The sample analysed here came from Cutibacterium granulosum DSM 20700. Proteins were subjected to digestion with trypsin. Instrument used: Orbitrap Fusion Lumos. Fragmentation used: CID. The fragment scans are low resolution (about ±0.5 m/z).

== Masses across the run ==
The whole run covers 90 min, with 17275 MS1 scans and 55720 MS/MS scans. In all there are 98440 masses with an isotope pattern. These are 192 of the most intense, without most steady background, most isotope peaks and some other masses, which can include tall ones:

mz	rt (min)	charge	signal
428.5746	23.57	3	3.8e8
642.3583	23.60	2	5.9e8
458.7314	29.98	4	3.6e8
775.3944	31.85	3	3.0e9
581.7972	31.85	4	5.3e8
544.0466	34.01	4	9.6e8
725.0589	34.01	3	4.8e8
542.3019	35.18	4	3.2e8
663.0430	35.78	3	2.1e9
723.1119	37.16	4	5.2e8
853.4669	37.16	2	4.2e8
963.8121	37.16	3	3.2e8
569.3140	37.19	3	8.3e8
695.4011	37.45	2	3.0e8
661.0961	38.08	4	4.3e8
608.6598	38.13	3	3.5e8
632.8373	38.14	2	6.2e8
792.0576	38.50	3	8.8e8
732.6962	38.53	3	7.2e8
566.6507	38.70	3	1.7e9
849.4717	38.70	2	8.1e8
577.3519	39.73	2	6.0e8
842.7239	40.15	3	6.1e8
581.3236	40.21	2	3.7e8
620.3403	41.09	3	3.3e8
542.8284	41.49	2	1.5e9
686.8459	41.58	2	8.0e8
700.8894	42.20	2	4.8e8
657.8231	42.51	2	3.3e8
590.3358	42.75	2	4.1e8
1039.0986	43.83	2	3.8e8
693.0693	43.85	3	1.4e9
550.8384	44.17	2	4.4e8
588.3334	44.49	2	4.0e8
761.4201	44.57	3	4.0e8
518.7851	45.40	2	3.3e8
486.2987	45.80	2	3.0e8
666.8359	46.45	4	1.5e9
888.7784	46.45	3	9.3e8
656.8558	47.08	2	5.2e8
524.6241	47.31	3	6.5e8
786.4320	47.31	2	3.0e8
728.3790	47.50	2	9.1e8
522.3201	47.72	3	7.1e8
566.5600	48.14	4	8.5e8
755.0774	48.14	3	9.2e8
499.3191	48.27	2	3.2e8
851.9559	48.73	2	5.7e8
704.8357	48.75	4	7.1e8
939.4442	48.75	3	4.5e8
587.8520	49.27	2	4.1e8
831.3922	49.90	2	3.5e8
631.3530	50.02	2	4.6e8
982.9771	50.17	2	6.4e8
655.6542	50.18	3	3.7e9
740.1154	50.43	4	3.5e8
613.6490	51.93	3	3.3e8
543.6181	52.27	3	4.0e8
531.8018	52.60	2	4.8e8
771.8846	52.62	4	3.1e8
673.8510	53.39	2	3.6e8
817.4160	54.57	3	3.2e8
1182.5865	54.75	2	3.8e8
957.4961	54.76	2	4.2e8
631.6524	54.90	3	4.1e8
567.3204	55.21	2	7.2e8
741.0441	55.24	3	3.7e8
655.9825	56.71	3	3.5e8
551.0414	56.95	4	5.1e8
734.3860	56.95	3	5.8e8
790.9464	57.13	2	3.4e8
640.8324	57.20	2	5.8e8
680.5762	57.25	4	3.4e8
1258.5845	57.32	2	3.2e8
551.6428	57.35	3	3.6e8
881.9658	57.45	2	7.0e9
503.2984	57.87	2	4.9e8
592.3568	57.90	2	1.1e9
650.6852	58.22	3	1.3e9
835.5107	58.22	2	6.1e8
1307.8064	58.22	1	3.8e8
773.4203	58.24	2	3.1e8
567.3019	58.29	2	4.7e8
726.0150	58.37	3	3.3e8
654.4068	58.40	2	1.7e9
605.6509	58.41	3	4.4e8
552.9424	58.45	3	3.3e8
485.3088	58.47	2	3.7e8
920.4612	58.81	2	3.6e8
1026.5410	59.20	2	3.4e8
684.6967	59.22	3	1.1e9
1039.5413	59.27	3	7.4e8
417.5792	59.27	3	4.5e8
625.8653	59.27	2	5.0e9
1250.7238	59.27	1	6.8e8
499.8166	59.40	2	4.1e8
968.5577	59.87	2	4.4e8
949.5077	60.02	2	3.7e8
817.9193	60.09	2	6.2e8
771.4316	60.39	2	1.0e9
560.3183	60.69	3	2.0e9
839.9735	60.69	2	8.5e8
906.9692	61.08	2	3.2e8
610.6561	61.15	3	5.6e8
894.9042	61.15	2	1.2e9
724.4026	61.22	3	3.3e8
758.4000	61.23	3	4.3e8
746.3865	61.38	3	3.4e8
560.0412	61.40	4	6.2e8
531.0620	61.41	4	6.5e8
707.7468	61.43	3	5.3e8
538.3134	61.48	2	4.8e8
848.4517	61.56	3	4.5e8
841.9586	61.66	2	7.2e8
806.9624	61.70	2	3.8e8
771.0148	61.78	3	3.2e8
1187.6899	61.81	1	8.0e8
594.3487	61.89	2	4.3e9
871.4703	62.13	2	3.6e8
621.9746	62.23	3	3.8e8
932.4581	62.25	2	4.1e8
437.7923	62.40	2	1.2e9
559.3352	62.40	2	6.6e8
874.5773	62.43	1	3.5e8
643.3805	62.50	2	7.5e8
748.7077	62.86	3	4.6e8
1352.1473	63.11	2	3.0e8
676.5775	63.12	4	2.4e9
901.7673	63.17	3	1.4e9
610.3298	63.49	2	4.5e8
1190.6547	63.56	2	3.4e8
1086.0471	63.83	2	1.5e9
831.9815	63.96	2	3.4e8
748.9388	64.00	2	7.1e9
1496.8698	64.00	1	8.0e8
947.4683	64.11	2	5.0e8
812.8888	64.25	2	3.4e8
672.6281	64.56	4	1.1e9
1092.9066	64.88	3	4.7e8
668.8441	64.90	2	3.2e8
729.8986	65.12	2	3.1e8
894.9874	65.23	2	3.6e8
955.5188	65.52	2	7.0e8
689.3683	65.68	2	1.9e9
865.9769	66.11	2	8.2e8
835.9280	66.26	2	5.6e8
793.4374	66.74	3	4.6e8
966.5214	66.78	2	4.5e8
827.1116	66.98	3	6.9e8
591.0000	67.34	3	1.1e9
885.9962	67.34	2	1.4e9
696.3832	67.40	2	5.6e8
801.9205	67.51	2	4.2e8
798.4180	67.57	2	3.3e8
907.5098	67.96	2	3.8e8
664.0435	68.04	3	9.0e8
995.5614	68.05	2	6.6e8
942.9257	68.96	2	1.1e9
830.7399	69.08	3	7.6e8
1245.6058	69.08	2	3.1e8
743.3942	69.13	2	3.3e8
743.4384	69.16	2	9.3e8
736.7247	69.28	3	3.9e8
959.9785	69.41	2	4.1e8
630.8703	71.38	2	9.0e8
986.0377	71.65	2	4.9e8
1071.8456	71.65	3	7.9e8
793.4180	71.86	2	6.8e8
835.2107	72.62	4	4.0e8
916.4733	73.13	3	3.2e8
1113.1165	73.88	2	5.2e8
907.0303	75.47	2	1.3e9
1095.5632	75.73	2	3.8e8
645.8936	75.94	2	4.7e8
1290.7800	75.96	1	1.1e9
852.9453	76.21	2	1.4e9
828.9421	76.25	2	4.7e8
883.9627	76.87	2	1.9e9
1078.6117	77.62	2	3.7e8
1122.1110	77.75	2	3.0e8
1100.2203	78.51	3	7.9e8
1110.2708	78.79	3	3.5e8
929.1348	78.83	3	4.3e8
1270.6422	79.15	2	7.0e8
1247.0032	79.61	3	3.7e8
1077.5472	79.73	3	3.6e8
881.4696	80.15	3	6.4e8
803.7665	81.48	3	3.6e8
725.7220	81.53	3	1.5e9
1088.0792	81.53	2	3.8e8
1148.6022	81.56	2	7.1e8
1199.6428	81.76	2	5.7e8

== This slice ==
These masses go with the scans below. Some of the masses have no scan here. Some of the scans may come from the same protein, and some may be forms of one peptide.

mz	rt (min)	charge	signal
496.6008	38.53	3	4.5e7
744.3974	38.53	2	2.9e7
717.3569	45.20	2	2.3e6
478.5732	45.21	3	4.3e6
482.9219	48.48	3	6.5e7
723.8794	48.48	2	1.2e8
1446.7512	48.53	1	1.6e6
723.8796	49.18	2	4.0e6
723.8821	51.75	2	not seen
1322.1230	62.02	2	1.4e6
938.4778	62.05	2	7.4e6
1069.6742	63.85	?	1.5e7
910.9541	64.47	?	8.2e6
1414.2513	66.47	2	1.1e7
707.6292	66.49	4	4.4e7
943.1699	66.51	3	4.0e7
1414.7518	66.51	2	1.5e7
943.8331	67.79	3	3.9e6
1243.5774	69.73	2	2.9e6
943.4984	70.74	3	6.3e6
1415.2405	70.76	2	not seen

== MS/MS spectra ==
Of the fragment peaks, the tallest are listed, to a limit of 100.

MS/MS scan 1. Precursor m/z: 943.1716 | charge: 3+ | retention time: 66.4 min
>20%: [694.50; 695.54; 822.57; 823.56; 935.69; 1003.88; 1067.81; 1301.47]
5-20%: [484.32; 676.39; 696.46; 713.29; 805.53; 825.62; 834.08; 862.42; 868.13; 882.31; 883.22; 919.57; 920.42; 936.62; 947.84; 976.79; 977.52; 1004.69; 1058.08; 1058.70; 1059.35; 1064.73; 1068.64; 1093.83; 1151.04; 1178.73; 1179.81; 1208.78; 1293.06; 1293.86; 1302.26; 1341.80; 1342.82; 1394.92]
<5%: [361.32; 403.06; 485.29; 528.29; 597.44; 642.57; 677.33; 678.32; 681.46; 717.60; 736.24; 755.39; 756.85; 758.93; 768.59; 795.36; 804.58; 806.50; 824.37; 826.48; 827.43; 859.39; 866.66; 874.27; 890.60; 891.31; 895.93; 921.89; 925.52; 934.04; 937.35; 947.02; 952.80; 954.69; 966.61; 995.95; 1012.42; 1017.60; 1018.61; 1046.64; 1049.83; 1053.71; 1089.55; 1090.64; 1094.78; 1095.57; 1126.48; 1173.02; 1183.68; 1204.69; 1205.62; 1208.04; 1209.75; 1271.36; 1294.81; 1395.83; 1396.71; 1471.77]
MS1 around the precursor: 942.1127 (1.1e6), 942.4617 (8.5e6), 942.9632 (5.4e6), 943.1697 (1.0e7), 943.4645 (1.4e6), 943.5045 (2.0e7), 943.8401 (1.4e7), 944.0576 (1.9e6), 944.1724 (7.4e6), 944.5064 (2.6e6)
Matches:
1. ILWDNAYGLHHLTDNEIQPLPVLR - 0.99
From: Aminotransferase (H641_09320, U1GA28)
Fragment assignments: {"484.32": "y4", "597.44": "y5", "694.50": "y6", "822.57": "y7", "935.69": "y8", "1064.73": "y9", "1178.73": "y10", "1394.92": "y12", "976.79": "y17 2+", "1058.08": "y18 2+", "1151.04": "y20 2+", "1301.47": "y22 2+", "868.13": "y22 3+", "528.29": "b4", "1183.68": "b10", "825.62": "b14 2+", "947.02": "b16 2+", "1003.88": "b17 2+", "1067.81": "b18 2+", "804.58": "y7-H2O", "805.53": "y7-NH3", "859.39": "b7-NH3", "485.29": "y4 iso1", "695.54": "y6 iso1", "806.50": "y7-NH3 iso1", "823.56": "y7 iso1", "936.62": "y8 iso1", "1179.81": "y10 iso1", "1395.83": "y12 iso1"}

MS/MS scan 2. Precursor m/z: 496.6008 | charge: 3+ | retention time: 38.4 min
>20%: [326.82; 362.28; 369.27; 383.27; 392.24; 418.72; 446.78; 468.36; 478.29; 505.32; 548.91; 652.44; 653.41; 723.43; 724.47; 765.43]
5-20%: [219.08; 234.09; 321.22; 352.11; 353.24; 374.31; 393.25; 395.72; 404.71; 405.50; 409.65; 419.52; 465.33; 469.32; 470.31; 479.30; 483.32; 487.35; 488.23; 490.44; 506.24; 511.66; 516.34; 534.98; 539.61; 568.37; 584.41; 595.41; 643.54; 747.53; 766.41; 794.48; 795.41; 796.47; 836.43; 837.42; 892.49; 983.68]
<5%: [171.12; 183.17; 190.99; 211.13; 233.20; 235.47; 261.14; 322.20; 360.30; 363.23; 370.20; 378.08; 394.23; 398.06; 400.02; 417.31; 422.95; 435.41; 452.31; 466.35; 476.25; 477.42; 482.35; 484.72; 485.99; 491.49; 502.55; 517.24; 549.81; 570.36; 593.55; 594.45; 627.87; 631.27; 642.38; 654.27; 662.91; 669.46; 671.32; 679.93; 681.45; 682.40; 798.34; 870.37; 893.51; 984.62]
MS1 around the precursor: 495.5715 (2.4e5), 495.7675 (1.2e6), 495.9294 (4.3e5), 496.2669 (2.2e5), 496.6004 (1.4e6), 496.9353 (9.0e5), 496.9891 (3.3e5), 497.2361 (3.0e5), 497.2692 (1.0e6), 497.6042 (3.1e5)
Matches:
1. ITHAGDGIAFLASSK - 0.99
From: Aminotransferase (H641_09320, U1GA28)
Fragment assignments: {"234.09": "y2", "321.22": "y3", "392.24": "y4", "505.32": "y5", "652.44": "y6", "723.43": "y7", "362.28": "y7 2+", "352.11": "b3", "595.41": "b6", "765.43": "b8", "383.27": "b8 2+", "548.91": "b11 2+", "584.41": "b12 2+", "671.32": "b14 2+", "487.35": "y5-H2O", "326.82": "b7 2+ or y6 2+", "418.72": "y8 2+ or b9 2+", "836.43": "b9 or y8", "393.25": "y4 iso1", "506.24": "y5 iso1", "653.41": "y6 iso1", "724.47": "y7 iso1", "766.41": "b8 iso1"}

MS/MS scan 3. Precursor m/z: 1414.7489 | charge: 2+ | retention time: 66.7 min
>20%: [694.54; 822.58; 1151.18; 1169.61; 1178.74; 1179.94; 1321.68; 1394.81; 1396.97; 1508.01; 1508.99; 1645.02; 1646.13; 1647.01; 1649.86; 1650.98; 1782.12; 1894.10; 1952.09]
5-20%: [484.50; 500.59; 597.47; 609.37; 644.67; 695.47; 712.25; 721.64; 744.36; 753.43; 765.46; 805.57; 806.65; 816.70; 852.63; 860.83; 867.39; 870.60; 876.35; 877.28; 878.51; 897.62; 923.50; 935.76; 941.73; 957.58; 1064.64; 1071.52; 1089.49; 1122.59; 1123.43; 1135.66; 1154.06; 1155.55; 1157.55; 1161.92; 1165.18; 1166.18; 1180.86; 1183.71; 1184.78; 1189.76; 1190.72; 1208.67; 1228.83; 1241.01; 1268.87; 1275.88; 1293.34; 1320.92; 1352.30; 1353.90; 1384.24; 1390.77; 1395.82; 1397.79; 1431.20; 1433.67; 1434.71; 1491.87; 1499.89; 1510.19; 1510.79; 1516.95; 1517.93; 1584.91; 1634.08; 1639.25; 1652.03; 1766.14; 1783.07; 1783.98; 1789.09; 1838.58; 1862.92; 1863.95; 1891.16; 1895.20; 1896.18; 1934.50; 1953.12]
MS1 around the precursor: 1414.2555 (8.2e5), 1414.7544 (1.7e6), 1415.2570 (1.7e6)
Matches:
1. ILWDN[+0.9840]AYGLHHLTDNEIQPLPVLR - 0.45
2. ILWDNAYGLHHLTDNEIQPLPVLR at M+1 - 0.10
3. ILWDNAYGLHHLTDN[+0.9840]EIQPLPVLR - 0.05
From: Aminotransferase (H641_09320, U1GA28), if the peptide is right
Fragment assignments (top candidate): {"484.50": "y4", "597.47": "y5", "694.54": "y6", "822.58": "y7", "935.76": "y8", "1064.64": "y9", "1178.74": "y10", "1394.81": "y12", "1508.01": "y13", "1645.02": "y14", "1782.12": "y15", "1952.09": "y17", "1151.18": "y20 2+", "1208.67": "y21 2+", "1321.68": "b11", "1894.10": "b16", "805.57": "y7-NH3", "1275.88": "y11-H2O", "1517.93": "b13-H2O", "695.47": "y6 iso1", "1179.94": "y10 iso1", "1395.82": "y12 iso1", "1508.99": "y13 iso1", "1646.13": "y14 iso1", "1783.07": "y15 iso1", "1953.12": "y17 iso1"}

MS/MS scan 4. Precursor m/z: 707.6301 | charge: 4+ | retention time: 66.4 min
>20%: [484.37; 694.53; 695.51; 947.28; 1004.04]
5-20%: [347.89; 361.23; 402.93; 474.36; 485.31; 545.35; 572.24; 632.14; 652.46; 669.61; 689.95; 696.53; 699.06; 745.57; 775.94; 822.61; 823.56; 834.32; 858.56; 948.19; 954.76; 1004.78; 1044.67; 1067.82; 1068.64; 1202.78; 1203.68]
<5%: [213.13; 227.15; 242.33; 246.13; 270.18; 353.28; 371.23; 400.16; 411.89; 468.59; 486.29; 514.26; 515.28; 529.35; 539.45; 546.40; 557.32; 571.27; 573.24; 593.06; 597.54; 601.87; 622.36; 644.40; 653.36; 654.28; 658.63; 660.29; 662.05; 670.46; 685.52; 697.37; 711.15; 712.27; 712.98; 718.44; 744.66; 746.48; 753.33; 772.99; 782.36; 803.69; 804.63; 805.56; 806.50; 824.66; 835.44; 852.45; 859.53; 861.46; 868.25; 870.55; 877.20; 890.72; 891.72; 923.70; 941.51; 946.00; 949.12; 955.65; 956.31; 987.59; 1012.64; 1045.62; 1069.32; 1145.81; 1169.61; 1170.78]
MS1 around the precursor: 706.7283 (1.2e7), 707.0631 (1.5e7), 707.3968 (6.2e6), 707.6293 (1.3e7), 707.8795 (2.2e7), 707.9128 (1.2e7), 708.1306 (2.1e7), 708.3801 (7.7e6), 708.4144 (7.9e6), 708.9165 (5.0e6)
The same neutral mass as scan 1, at another charge and at about the same time. The peaks in common include that scan's b16 2+, b18 2+, y4, y5, y6 and y7.
Matches:
1. ILWDNAYGLHHLTDNEIQPLPVLR - 0.90
From: Aminotransferase (H641_09320, U1GA28)
Fragment assignments: {"484.37": "y4", "597.54": "y5", "694.53": "y6", "347.89": "y6 2+", "822.61": "y7", "891.72": "y15 2+", "227.15": "b2", "947.28": "b16 2+", "1067.82": "b18 2+", "745.57": "y13-H2O 2+", "858.56": "b7-H2O", "485.31": "y4 iso1", "695.51": "y6 iso1"}

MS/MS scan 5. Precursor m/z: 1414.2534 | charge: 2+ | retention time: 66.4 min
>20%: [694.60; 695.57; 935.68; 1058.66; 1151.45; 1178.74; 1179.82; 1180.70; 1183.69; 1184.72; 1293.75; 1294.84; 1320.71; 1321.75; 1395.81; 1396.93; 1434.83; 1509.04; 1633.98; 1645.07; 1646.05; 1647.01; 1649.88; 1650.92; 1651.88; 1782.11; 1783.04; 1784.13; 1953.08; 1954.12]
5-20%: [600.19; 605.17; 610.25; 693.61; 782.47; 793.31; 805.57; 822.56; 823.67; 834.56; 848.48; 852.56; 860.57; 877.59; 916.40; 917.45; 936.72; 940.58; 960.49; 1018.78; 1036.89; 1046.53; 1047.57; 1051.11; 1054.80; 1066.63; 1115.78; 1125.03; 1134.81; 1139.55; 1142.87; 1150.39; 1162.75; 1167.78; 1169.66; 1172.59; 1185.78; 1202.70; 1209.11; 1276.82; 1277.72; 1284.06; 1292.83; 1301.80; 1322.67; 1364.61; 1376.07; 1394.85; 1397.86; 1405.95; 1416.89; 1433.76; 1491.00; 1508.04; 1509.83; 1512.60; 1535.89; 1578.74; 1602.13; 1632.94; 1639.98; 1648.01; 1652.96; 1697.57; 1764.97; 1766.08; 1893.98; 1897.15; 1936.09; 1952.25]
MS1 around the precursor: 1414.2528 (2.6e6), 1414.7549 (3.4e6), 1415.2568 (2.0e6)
Same neutral mass as scan 1, in a different charge state and at about the same time. The peaks in common include scan 1's b10, y6, y7, y8, y10 and y12.
Matches:
1. ILWDNAYGLHHLTDNEIQPLPVLR - 0.99
From: Aminotransferase (H641_09320, U1GA28)
Fragment assignments: {"694.60": "y6", "822.56": "y7", "935.68": "y8", "1178.74": "y10", "1293.75": "y11", "1394.85": "y12", "1508.04": "y13", "1645.07": "y14", "1782.11": "y15", "1952.25": "y17", "1046.53": "b9", "1183.69": "b10", "1320.71": "b11", "1433.76": "b12", "1649.88": "b14", "805.57": "y7-NH3", "1276.82": "y11-NH3", "1764.97": "y15-NH3", "916.40": "b8-NH3", "1632.94": "b14-NH3", "848.48": "a7", "695.57": "y6 iso1", "936.72": "y8 iso1", "1047.57": "b9 iso1", "1179.82": "y10 iso1", "1321.75": "b11 iso1", "1766.08": "y15-NH3 iso1"}

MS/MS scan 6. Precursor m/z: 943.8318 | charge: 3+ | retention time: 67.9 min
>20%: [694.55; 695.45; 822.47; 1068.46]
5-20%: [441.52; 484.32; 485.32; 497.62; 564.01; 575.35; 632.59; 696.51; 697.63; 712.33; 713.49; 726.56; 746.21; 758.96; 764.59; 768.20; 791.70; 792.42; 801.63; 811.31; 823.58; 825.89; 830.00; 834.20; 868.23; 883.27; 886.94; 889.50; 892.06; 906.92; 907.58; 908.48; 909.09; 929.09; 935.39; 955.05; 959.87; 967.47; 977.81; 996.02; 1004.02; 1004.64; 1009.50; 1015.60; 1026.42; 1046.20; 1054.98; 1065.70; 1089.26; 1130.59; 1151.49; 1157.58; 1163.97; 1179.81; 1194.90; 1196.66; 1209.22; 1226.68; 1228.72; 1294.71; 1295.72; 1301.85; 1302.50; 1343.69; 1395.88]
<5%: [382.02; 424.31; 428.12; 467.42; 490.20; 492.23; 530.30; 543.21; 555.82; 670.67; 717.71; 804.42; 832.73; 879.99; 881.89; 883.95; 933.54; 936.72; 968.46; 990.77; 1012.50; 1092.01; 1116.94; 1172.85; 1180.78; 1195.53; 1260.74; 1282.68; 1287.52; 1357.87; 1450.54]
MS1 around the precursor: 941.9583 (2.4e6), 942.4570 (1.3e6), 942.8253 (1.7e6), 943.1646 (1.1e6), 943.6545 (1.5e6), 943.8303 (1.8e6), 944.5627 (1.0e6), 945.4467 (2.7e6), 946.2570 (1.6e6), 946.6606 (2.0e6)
Matches:
1. ILWDNAYGLHHLTDN[+0.9840]EIQPLPVLR at M+1 - 0.85
From: Aminotransferase (H641_09320, U1GA28)
Fragment assignments: {"484.32": "y4", "694.55": "y6", "822.47": "y7", "935.39": "y8", "1179.81": "y10", "1294.71": "y11", "1395.88": "y12", "892.06": "y15 2+", "1151.49": "y20 2+", "868.23": "y22 3+", "713.49": "b6", "933.54": "b8", "825.89": "b14 2+", "1004.02": "b17 2+", "1068.46": "b18 2+", "1302.50": "b11-H2O", "883.27": "b15 2+ or y15-H2O 2+", "695.45": "y6 iso1", "1180.78": "y10 iso1", "1295.72": "y11 iso1"}

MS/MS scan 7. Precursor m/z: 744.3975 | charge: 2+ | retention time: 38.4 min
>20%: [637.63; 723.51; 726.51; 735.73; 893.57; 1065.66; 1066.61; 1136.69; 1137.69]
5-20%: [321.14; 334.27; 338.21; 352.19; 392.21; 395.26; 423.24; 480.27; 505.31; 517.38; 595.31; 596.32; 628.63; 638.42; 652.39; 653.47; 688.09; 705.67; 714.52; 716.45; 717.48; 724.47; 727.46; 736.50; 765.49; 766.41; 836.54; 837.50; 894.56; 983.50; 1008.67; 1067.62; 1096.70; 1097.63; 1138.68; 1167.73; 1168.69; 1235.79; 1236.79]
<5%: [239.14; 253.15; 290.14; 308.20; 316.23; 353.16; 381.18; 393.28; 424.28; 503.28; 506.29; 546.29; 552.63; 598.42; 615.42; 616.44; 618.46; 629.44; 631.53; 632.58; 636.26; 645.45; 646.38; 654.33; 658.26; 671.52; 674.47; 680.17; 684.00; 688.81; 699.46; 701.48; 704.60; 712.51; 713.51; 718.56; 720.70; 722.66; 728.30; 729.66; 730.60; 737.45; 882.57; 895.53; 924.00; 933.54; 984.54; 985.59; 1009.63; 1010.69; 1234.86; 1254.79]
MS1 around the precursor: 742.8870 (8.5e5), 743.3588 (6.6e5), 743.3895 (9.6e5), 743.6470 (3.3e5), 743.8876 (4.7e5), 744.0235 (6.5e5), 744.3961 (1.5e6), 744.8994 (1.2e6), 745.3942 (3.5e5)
The same neutral mass as scan 2, in a different charge state and at about the same time. Recurring here: scan 2's b3, b6, b8, y3, y4, y5 and y7.
Matches:
1. ITHAGDGIAFLASSK - 0.99
From: Aminotransferase (H641_09320, U1GA28)
Fragment assignments: {"321.14": "y3", "392.21": "y4", "505.31": "y5", "723.51": "y7", "836.54": "y8", "893.57": "y9", "1008.67": "y10", "1065.66": "y11", "1136.69": "y12", "637.63": "y13 2+", "688.09": "y14 2+", "352.19": "b3", "423.24": "b4", "480.27": "b5", "595.31": "b6", "765.49": "b8", "983.50": "b10", "1096.70": "b11", "1167.73": "b12", "1254.79": "b13", "334.27": "b3-H2O", "395.26": "a4", "652.39": "y6 or b7", "735.73": "precursor-H2O 2+", "353.16": "b3 iso1", "393.28": "y4 iso1", "424.28": "b4 iso1", "506.29": "y5 iso1", "596.32": "b6 iso1", "724.47": "y7 iso1", "766.41": "b8 iso1", "837.50": "y8 iso1", "984.54": "b10 iso1", "1009.63": "y10 iso1", "1066.61": "y11 iso1", "1097.63": "b11 iso1", "1168.69": "b12 iso1"}

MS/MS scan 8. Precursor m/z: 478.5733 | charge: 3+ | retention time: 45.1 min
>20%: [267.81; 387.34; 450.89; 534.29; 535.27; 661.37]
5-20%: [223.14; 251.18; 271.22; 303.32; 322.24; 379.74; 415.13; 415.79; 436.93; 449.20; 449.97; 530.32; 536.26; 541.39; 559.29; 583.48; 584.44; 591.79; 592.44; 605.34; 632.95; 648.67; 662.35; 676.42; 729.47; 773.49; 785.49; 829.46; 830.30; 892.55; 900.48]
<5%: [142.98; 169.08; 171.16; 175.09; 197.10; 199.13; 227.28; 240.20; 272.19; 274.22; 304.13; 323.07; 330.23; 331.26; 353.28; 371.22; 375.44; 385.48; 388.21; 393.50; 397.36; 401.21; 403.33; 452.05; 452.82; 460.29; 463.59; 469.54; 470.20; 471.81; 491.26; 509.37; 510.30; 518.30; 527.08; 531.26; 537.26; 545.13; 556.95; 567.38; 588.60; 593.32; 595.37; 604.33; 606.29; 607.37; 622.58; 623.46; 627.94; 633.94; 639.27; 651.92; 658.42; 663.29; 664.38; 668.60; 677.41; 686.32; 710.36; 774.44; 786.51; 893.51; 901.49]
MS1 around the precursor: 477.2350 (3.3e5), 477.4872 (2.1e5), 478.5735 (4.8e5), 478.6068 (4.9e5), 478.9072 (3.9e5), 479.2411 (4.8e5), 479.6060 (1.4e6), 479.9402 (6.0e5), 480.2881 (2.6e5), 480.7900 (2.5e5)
Matches:
1. RLMEMPAAPDFR - 0.99
From: Aminotransferase (H641_09320, U1GA28)
Fragment assignments: {"175.09": "y1", "322.24": "y2", "534.29": "y4", "267.81": "y4 2+", "605.34": "y5", "303.32": "y5 2+", "676.42": "y6", "773.49": "y7", "387.34": "y7 2+", "530.32": "b4", "661.37": "b5", "379.74": "b6 2+", "829.46": "b7", "900.48": "b8", "450.89": "b8 2+", "556.95": "b10 2+", "658.42": "y6-H2O", "531.26": "b4 iso1", "535.27": "y4 iso1", "606.29": "y5 iso1", "662.35": "b5 iso1", "677.41": "y6 iso1", "774.44": "y7 iso1", "830.30": "b7 iso1", "901.49": "b8 iso1"}

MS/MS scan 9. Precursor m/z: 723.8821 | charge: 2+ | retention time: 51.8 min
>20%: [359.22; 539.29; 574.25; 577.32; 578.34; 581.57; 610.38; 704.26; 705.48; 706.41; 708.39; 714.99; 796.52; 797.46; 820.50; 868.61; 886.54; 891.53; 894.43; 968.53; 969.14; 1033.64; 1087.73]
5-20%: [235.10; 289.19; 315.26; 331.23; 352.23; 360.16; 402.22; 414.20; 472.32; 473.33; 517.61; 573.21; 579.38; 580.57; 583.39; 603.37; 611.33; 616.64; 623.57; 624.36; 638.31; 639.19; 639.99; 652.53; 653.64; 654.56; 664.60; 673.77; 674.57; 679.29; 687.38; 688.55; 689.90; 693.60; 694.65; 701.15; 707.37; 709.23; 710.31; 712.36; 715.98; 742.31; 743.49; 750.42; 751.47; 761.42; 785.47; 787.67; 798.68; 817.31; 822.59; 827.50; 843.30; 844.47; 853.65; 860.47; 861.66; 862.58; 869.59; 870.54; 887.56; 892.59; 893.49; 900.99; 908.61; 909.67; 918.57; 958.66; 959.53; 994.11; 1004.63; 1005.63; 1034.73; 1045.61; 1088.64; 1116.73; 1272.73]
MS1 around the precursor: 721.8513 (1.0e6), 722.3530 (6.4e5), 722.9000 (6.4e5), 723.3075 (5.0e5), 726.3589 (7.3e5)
Matches:
1. GNLEFYLAHAGVR - 0.99
From: Aminotransferase (H641_09320, U1GA28)
Fragment assignments: {"331.23": "y3", "402.22": "y4", "539.29": "y5", "610.38": "y6", "886.54": "y8", "1033.64": "y9", "414.20": "b4", "908.61": "b8", "1045.61": "b9", "1116.73": "b10", "1272.73": "b12", "820.50": "b7-NH3", "714.99": "precursor-H2O 2+", "611.33": "y6 iso1", "887.56": "y8 iso1", "1034.73": "y9 iso1"}

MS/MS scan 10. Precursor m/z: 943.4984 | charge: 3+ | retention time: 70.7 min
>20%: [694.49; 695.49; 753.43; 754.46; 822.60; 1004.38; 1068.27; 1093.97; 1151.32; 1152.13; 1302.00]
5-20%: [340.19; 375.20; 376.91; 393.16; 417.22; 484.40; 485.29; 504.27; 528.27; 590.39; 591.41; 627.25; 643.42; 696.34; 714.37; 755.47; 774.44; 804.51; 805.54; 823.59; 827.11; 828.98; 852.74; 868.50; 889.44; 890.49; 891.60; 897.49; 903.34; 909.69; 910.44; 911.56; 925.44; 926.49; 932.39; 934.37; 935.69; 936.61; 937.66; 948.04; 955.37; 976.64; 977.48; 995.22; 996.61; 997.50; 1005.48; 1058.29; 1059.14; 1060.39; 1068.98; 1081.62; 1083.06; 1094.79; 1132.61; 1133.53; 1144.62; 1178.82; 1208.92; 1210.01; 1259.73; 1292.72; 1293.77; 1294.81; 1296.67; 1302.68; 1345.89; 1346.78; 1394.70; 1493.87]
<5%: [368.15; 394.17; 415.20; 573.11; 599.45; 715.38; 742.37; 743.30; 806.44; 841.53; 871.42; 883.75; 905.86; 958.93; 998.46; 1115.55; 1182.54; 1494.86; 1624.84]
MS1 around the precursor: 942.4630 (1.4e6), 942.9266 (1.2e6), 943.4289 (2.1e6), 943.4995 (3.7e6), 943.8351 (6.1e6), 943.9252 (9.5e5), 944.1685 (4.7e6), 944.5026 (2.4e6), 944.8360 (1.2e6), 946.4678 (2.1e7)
Against scan 1, this peptide measures about 0.98 Da heavier. Shared peaks include scan 1's y7, y8, y10, y12, y17 2+, y18 2+, y20 2+ and y22 3+.
Matches:
1. ILWDN[+0.9840]AYGLHHLTDNEIQPLPVLR - 0.95
From: Aminotransferase (H641_09320, U1GA28)
Fragment assignments: {"484.40": "y4", "694.49": "y6", "822.60": "y7", "935.69": "y8", "1178.82": "y10", "1394.70": "y12", "754.46": "y13 2+", "891.60": "y15 2+", "976.64": "y17 2+", "1058.29": "y18 2+", "1093.97": "y19 2+", "1151.32": "y20 2+", "1208.92": "y21 2+", "1302.00": "y22 2+", "868.50": "y22 3+", "528.27": "b4", "643.42": "b5", "714.37": "b6", "934.37": "b8", "1004.38": "b17 2+", "1068.27": "b18 2+", "804.51": "y7-H2O", "805.54": "y7-NH3", "1292.72": "y22-H2O 2+", "995.22": "b17-H2O 2+", "695.49": "y6 iso1", "715.38": "b6 iso1", "806.44": "y7-NH3 iso1", "823.59": "y7 iso1", "936.61": "y8 iso1"}

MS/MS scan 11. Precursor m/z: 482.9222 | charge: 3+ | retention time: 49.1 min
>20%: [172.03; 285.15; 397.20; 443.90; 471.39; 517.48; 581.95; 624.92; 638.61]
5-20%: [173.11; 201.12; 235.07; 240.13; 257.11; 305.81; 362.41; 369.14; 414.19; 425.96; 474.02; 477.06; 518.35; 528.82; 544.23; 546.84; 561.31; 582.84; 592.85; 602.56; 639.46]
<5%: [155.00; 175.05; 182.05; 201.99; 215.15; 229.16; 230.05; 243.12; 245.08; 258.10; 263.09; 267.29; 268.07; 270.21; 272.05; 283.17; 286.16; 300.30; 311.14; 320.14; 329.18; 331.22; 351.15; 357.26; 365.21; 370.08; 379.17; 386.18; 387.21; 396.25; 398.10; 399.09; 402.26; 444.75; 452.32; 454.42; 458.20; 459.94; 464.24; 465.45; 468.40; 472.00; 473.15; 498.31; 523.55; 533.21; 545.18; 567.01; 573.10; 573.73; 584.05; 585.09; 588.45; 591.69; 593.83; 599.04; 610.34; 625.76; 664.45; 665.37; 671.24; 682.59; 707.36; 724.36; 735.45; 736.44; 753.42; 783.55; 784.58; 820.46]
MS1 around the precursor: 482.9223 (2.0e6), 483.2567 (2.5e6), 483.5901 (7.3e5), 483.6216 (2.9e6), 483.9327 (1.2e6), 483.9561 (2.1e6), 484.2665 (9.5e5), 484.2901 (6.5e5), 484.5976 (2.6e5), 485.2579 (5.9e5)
Matches:
1. GNLEFYLAHAGVR - 0.99
From: Aminotransferase (H641_09320, U1GA28)
Fragment assignments: {"175.05": "y1", "610.34": "y6", "305.81": "y6 2+", "362.41": "y7 2+", "443.90": "y8 2+", "517.48": "y9 2+", "581.95": "y10 2+", "638.61": "y11 2+", "172.03": "b2", "285.15": "b3", "414.19": "b4", "561.31": "b5", "724.36": "b6", "397.20": "b4-NH3", "544.23": "b5-NH3", "477.06": "precursor-H2O 3+", "398.10": "b4-NH3 iso1", "545.18": "b5-NH3 iso1"}

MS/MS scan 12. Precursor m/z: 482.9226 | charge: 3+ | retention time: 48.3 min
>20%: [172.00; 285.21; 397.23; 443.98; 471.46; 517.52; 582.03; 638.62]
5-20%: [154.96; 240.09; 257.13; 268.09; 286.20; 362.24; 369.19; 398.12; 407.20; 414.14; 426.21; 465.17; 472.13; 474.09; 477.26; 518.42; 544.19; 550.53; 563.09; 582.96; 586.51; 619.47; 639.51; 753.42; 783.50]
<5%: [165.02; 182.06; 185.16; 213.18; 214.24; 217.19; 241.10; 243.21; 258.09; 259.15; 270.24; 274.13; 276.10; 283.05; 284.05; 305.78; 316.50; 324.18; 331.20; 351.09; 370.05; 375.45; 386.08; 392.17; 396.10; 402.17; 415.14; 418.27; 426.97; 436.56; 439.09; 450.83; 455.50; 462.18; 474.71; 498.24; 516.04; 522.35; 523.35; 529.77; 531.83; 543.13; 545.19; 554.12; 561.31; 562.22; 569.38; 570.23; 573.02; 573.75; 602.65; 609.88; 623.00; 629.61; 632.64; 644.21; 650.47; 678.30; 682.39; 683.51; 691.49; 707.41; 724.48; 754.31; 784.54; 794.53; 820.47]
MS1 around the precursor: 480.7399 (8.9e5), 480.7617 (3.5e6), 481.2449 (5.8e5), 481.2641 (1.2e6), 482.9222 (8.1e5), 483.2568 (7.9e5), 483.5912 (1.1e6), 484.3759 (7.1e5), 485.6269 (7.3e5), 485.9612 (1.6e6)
The same precursor as scan 11. Recurring here: that scan's b2, b3, b4, b5, y8 2+, y9 2+, y10 2+ and y11 2+.
Matches:
1. GNLEFYLAHAGVR - 0.99
From: Aminotransferase (H641_09320, U1GA28)
Fragment assignments: {"402.17": "y4", "443.98": "y8 2+", "517.52": "y9 2+", "582.03": "y10 2+", "638.62": "y11 2+", "426.21": "y11 3+", "172.00": "b2", "285.21": "b3", "414.14": "b4", "561.31": "b5", "397.23": "b4-NH3", "544.19": "b5-NH3", "257.13": "a3 or y2-NH3", "477.26": "precursor-H2O 3+", "398.12": "b4-NH3 iso1", "415.14": "b4 iso1", "545.19": "b5-NH3 iso1", "562.22": "b5 iso1"}

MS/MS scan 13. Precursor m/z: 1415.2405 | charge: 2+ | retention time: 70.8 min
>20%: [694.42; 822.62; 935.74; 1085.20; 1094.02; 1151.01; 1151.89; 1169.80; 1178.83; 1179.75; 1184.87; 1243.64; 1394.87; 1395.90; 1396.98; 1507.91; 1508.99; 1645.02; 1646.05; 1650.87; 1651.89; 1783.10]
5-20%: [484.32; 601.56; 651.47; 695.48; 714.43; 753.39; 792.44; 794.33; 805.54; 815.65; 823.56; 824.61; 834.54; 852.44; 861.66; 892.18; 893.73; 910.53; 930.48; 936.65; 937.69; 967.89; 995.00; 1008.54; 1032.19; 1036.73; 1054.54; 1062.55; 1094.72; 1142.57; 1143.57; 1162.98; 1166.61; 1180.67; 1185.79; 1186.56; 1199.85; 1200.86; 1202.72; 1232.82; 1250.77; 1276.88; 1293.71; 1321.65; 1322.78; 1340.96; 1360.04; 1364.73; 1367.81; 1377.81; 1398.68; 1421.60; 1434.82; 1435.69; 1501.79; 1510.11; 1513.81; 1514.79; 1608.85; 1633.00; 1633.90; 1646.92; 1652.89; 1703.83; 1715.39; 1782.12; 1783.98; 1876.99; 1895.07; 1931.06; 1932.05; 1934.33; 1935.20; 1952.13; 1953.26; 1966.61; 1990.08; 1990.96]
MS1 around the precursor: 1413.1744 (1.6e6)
Matches:
1. ILWDN[+0.9840]AYGLHHLTDNEIQPLPVLR at M+1 - 0.90
From: Aminotransferase (H641_09320, U1GA28)
Fragment assignments: {"484.32": "y4", "694.42": "y6", "822.62": "y7", "935.74": "y8", "1178.83": "y10", "1394.87": "y12", "1507.91": "y13", "1645.02": "y14", "1782.12": "y15", "1895.07": "y16", "1952.13": "y17", "1094.02": "y19 2+", "714.43": "b6", "1321.65": "b11", "1434.82": "b12", "1650.87": "b14", "805.54": "y7-NH3", "1276.88": "y11-NH3", "1377.81": "y12-NH3", "1166.61": "b10-H2O", "1990.08": "b17-NH3", "1293.71": "y11 or a11", "695.48": "y6 iso1", "823.56": "y7 iso1", "936.65": "y8 iso1", "1179.75": "y10 iso1", "1395.90": "y12 iso1", "1435.69": "b12 iso1", "1508.99": "y13 iso1", "1646.05": "y14 iso1", "1651.89": "b14 iso1", "1953.26": "y17 iso1", "1990.96": "b17-NH3 iso1"}

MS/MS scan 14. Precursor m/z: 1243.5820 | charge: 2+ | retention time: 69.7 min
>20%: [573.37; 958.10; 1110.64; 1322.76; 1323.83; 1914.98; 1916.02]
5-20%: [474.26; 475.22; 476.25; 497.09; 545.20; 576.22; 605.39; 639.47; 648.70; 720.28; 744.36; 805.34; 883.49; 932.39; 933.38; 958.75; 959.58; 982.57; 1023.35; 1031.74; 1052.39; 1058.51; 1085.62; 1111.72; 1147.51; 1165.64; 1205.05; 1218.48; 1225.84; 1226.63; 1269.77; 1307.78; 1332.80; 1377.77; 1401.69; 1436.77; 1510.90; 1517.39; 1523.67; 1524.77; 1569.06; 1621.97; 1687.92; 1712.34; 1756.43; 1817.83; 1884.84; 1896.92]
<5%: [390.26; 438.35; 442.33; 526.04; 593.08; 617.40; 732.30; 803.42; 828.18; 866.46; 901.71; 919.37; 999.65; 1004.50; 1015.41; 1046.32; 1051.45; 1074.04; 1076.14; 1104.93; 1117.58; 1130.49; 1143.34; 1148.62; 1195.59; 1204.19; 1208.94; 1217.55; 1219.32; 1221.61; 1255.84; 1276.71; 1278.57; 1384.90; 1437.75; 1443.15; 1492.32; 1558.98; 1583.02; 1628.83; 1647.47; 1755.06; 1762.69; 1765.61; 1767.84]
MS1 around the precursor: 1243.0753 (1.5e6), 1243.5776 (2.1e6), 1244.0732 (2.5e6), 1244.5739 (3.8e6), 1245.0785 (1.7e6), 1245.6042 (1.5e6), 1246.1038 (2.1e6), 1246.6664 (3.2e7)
Matches:
1. GMWVVPMYSNPNGAVYDETTVR - 0.90
From: Aminotransferase (H641_09320, U1GA28)
Fragment assignments: {"605.39": "y5", "720.28": "y6", "883.49": "y7", "982.57": "y8", "1110.64": "y10", "474.26": "b4", "573.37": "b5", "1051.45": "b9", "1165.64": "b10", "866.46": "y7-NH3", "1896.92": "y17-NH3", "1147.51": "b10-H2O", "1111.72": "y10 iso1"}

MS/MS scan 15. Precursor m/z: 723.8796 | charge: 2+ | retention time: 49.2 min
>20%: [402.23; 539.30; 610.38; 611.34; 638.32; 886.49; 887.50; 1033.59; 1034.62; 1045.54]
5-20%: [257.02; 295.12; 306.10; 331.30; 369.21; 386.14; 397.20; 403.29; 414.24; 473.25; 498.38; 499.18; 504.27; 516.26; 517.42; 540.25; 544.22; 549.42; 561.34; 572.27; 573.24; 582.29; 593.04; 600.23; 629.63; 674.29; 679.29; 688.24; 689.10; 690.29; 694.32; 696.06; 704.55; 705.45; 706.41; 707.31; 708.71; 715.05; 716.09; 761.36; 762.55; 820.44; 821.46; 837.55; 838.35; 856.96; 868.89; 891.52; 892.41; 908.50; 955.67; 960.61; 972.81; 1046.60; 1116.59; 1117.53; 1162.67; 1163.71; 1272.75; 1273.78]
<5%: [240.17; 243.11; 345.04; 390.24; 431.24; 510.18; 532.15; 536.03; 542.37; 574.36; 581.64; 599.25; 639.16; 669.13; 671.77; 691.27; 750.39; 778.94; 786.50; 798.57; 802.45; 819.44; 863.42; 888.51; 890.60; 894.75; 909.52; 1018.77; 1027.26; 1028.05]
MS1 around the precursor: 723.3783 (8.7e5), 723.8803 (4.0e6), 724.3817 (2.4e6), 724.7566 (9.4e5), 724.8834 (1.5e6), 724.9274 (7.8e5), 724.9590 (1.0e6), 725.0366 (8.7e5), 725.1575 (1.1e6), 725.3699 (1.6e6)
The same neutral mass as scan 11, at another charge and at about the same time. Shared peaks include that scan's b4, b5, y6, y9 2+ and y11 2+.
Matches:
1. GNLEFYLAHAGVR - 0.99
From: Aminotransferase (H641_09320, U1GA28)
Fragment assignments: {"331.30": "y3", "402.23": "y4", "539.30": "y5", "610.38": "y6", "886.49": "y8", "1033.59": "y9", "517.42": "y9 2+", "1162.67": "y10", "638.32": "y11 2+", "414.24": "b4", "561.34": "b5", "837.55": "b7", "908.50": "b8", "1045.54": "b9", "1116.59": "b10", "1272.75": "b12", "705.45": "y7-H2O", "397.20": "b4-NH3", "544.22": "b5-NH3", "819.44": "b7-H2O", "820.44": "b7-NH3", "891.52": "b8-NH3", "386.14": "a4", "706.41": "b6-H2O or y7-NH3", "715.05": "precursor-H2O 2+", "403.29": "y4 iso1", "540.25": "y5 iso1", "611.34": "y6 iso1", "821.46": "b7-NH3 iso1", "887.50": "y8 iso1", "892.41": "b8-NH3 iso1", "909.52": "b8 iso1", "1034.62": "y9 iso1", "1117.53": "b10 iso1", "1163.71": "y10 iso1", "1273.78": "b12 iso1"}

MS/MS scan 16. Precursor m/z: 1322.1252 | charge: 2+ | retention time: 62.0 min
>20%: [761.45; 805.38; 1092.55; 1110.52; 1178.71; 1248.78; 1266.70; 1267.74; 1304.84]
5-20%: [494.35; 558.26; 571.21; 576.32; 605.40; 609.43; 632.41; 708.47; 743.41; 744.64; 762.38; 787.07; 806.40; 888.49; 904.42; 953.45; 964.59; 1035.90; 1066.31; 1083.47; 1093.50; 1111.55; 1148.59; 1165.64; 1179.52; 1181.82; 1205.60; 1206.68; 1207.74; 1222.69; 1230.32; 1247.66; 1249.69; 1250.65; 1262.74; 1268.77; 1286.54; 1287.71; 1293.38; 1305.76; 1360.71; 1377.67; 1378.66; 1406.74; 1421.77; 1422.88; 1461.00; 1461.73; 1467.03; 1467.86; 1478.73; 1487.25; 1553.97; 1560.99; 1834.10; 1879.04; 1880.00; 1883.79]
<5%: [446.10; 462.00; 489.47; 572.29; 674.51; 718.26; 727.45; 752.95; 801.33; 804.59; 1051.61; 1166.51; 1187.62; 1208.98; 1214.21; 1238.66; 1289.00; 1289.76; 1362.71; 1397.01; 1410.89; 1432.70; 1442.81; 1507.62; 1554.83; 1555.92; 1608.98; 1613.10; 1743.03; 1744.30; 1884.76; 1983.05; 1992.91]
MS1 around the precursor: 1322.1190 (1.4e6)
Matches:
1. GMWVVPMYSNPN[+0.9840]GAVYDETTVRR - 0.85
From: Aminotransferase (H641_09320, U1GA28)
Fragment assignments: {"632.41": "y5", "761.45": "y6", "1266.70": "y11", "1478.73": "y13", "801.33": "b7", "964.59": "b8", "1051.61": "b9", "1165.64": "b10", "1262.74": "b11", "1377.67": "b12", "743.41": "y6-H2O", "1248.78": "y11-H2O", "1461.73": "y13-NH3", "1148.59": "b10-NH3", "1360.71": "b12-NH3", "1406.74": "a13", "762.38": "y6 iso1", "1166.51": "b10 iso1", "1249.69": "y11-H2O iso1", "1267.74": "y11 iso1", "1378.66": "b12 iso1"}

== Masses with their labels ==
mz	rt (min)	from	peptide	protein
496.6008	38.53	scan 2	ITHAGDGIAFLASSK	Aminotransferase (U1GA28)
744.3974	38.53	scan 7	ITHAGDGIAFLASSK	Aminotransferase (U1GA28)
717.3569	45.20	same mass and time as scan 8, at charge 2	RLMEMPAAPDFR	Aminotransferase (U1GA28)
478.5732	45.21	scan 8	RLMEMPAAPDFR	Aminotransferase (U1GA28)
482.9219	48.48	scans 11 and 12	GNLEFYLAHAGVR	Aminotransferase (U1GA28)
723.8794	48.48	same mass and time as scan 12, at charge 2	GNLEFYLAHAGVR	Aminotransferase (U1GA28)
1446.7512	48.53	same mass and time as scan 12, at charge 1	GNLEFYLAHAGVR	Aminotransferase (U1GA28)
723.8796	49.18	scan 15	GNLEFYLAHAGVR	Aminotransferase (U1GA28)
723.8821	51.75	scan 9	GNLEFYLAHAGVR	Aminotransferase (U1GA28)
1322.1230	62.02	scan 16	GMWVVPMYSNPN[+0.9840]GAVYDETTVRR	Aminotransferase (U1GA28)
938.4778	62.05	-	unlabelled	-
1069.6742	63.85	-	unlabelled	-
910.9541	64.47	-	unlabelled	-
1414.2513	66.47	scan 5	ILWDNAYGLHHLTDNEIQPLPVLR	Aminotransferase (U1GA28)
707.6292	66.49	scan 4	ILWDNAYGLHHLTDNEIQPLPVLR	Aminotransferase (U1GA28)
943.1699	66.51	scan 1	ILWDNAYGLHHLTDNEIQPLPVLR	Aminotransferase (U1GA28)
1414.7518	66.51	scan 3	ILWDN[+0.9840]AYGLHHLTDNEIQPLPVLR (only a guess)	Aminotransferase (U1GA28), if the peptide is right
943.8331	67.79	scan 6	ILWDNAYGLHHLTDN[+0.9840]EIQPLPVLR at M+1	Aminotransferase (U1GA28)
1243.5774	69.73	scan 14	GMWVVPMYSNPNGAVYDETTVR	Aminotransferase (U1GA28)
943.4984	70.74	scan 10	ILWDN[+0.9840]AYGLHHLTDNEIQPLPVLR	Aminotransferase (U1GA28)
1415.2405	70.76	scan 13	ILWDN[+0.9840]AYGLHHLTDNEIQPLPVLR at M+1	Aminotransferase (U1GA28)

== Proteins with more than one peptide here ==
- Scans 1, 2, 4, 5, 6, 7, 8, 9, 10, 11, 12, 13, 14, 15 and 16: 6 peptides of Aminotransferase (H641_09320, U1GA28). These scans cover residues 178-235 and 255-282 of its 423 residues. Scan 3 may belong here too.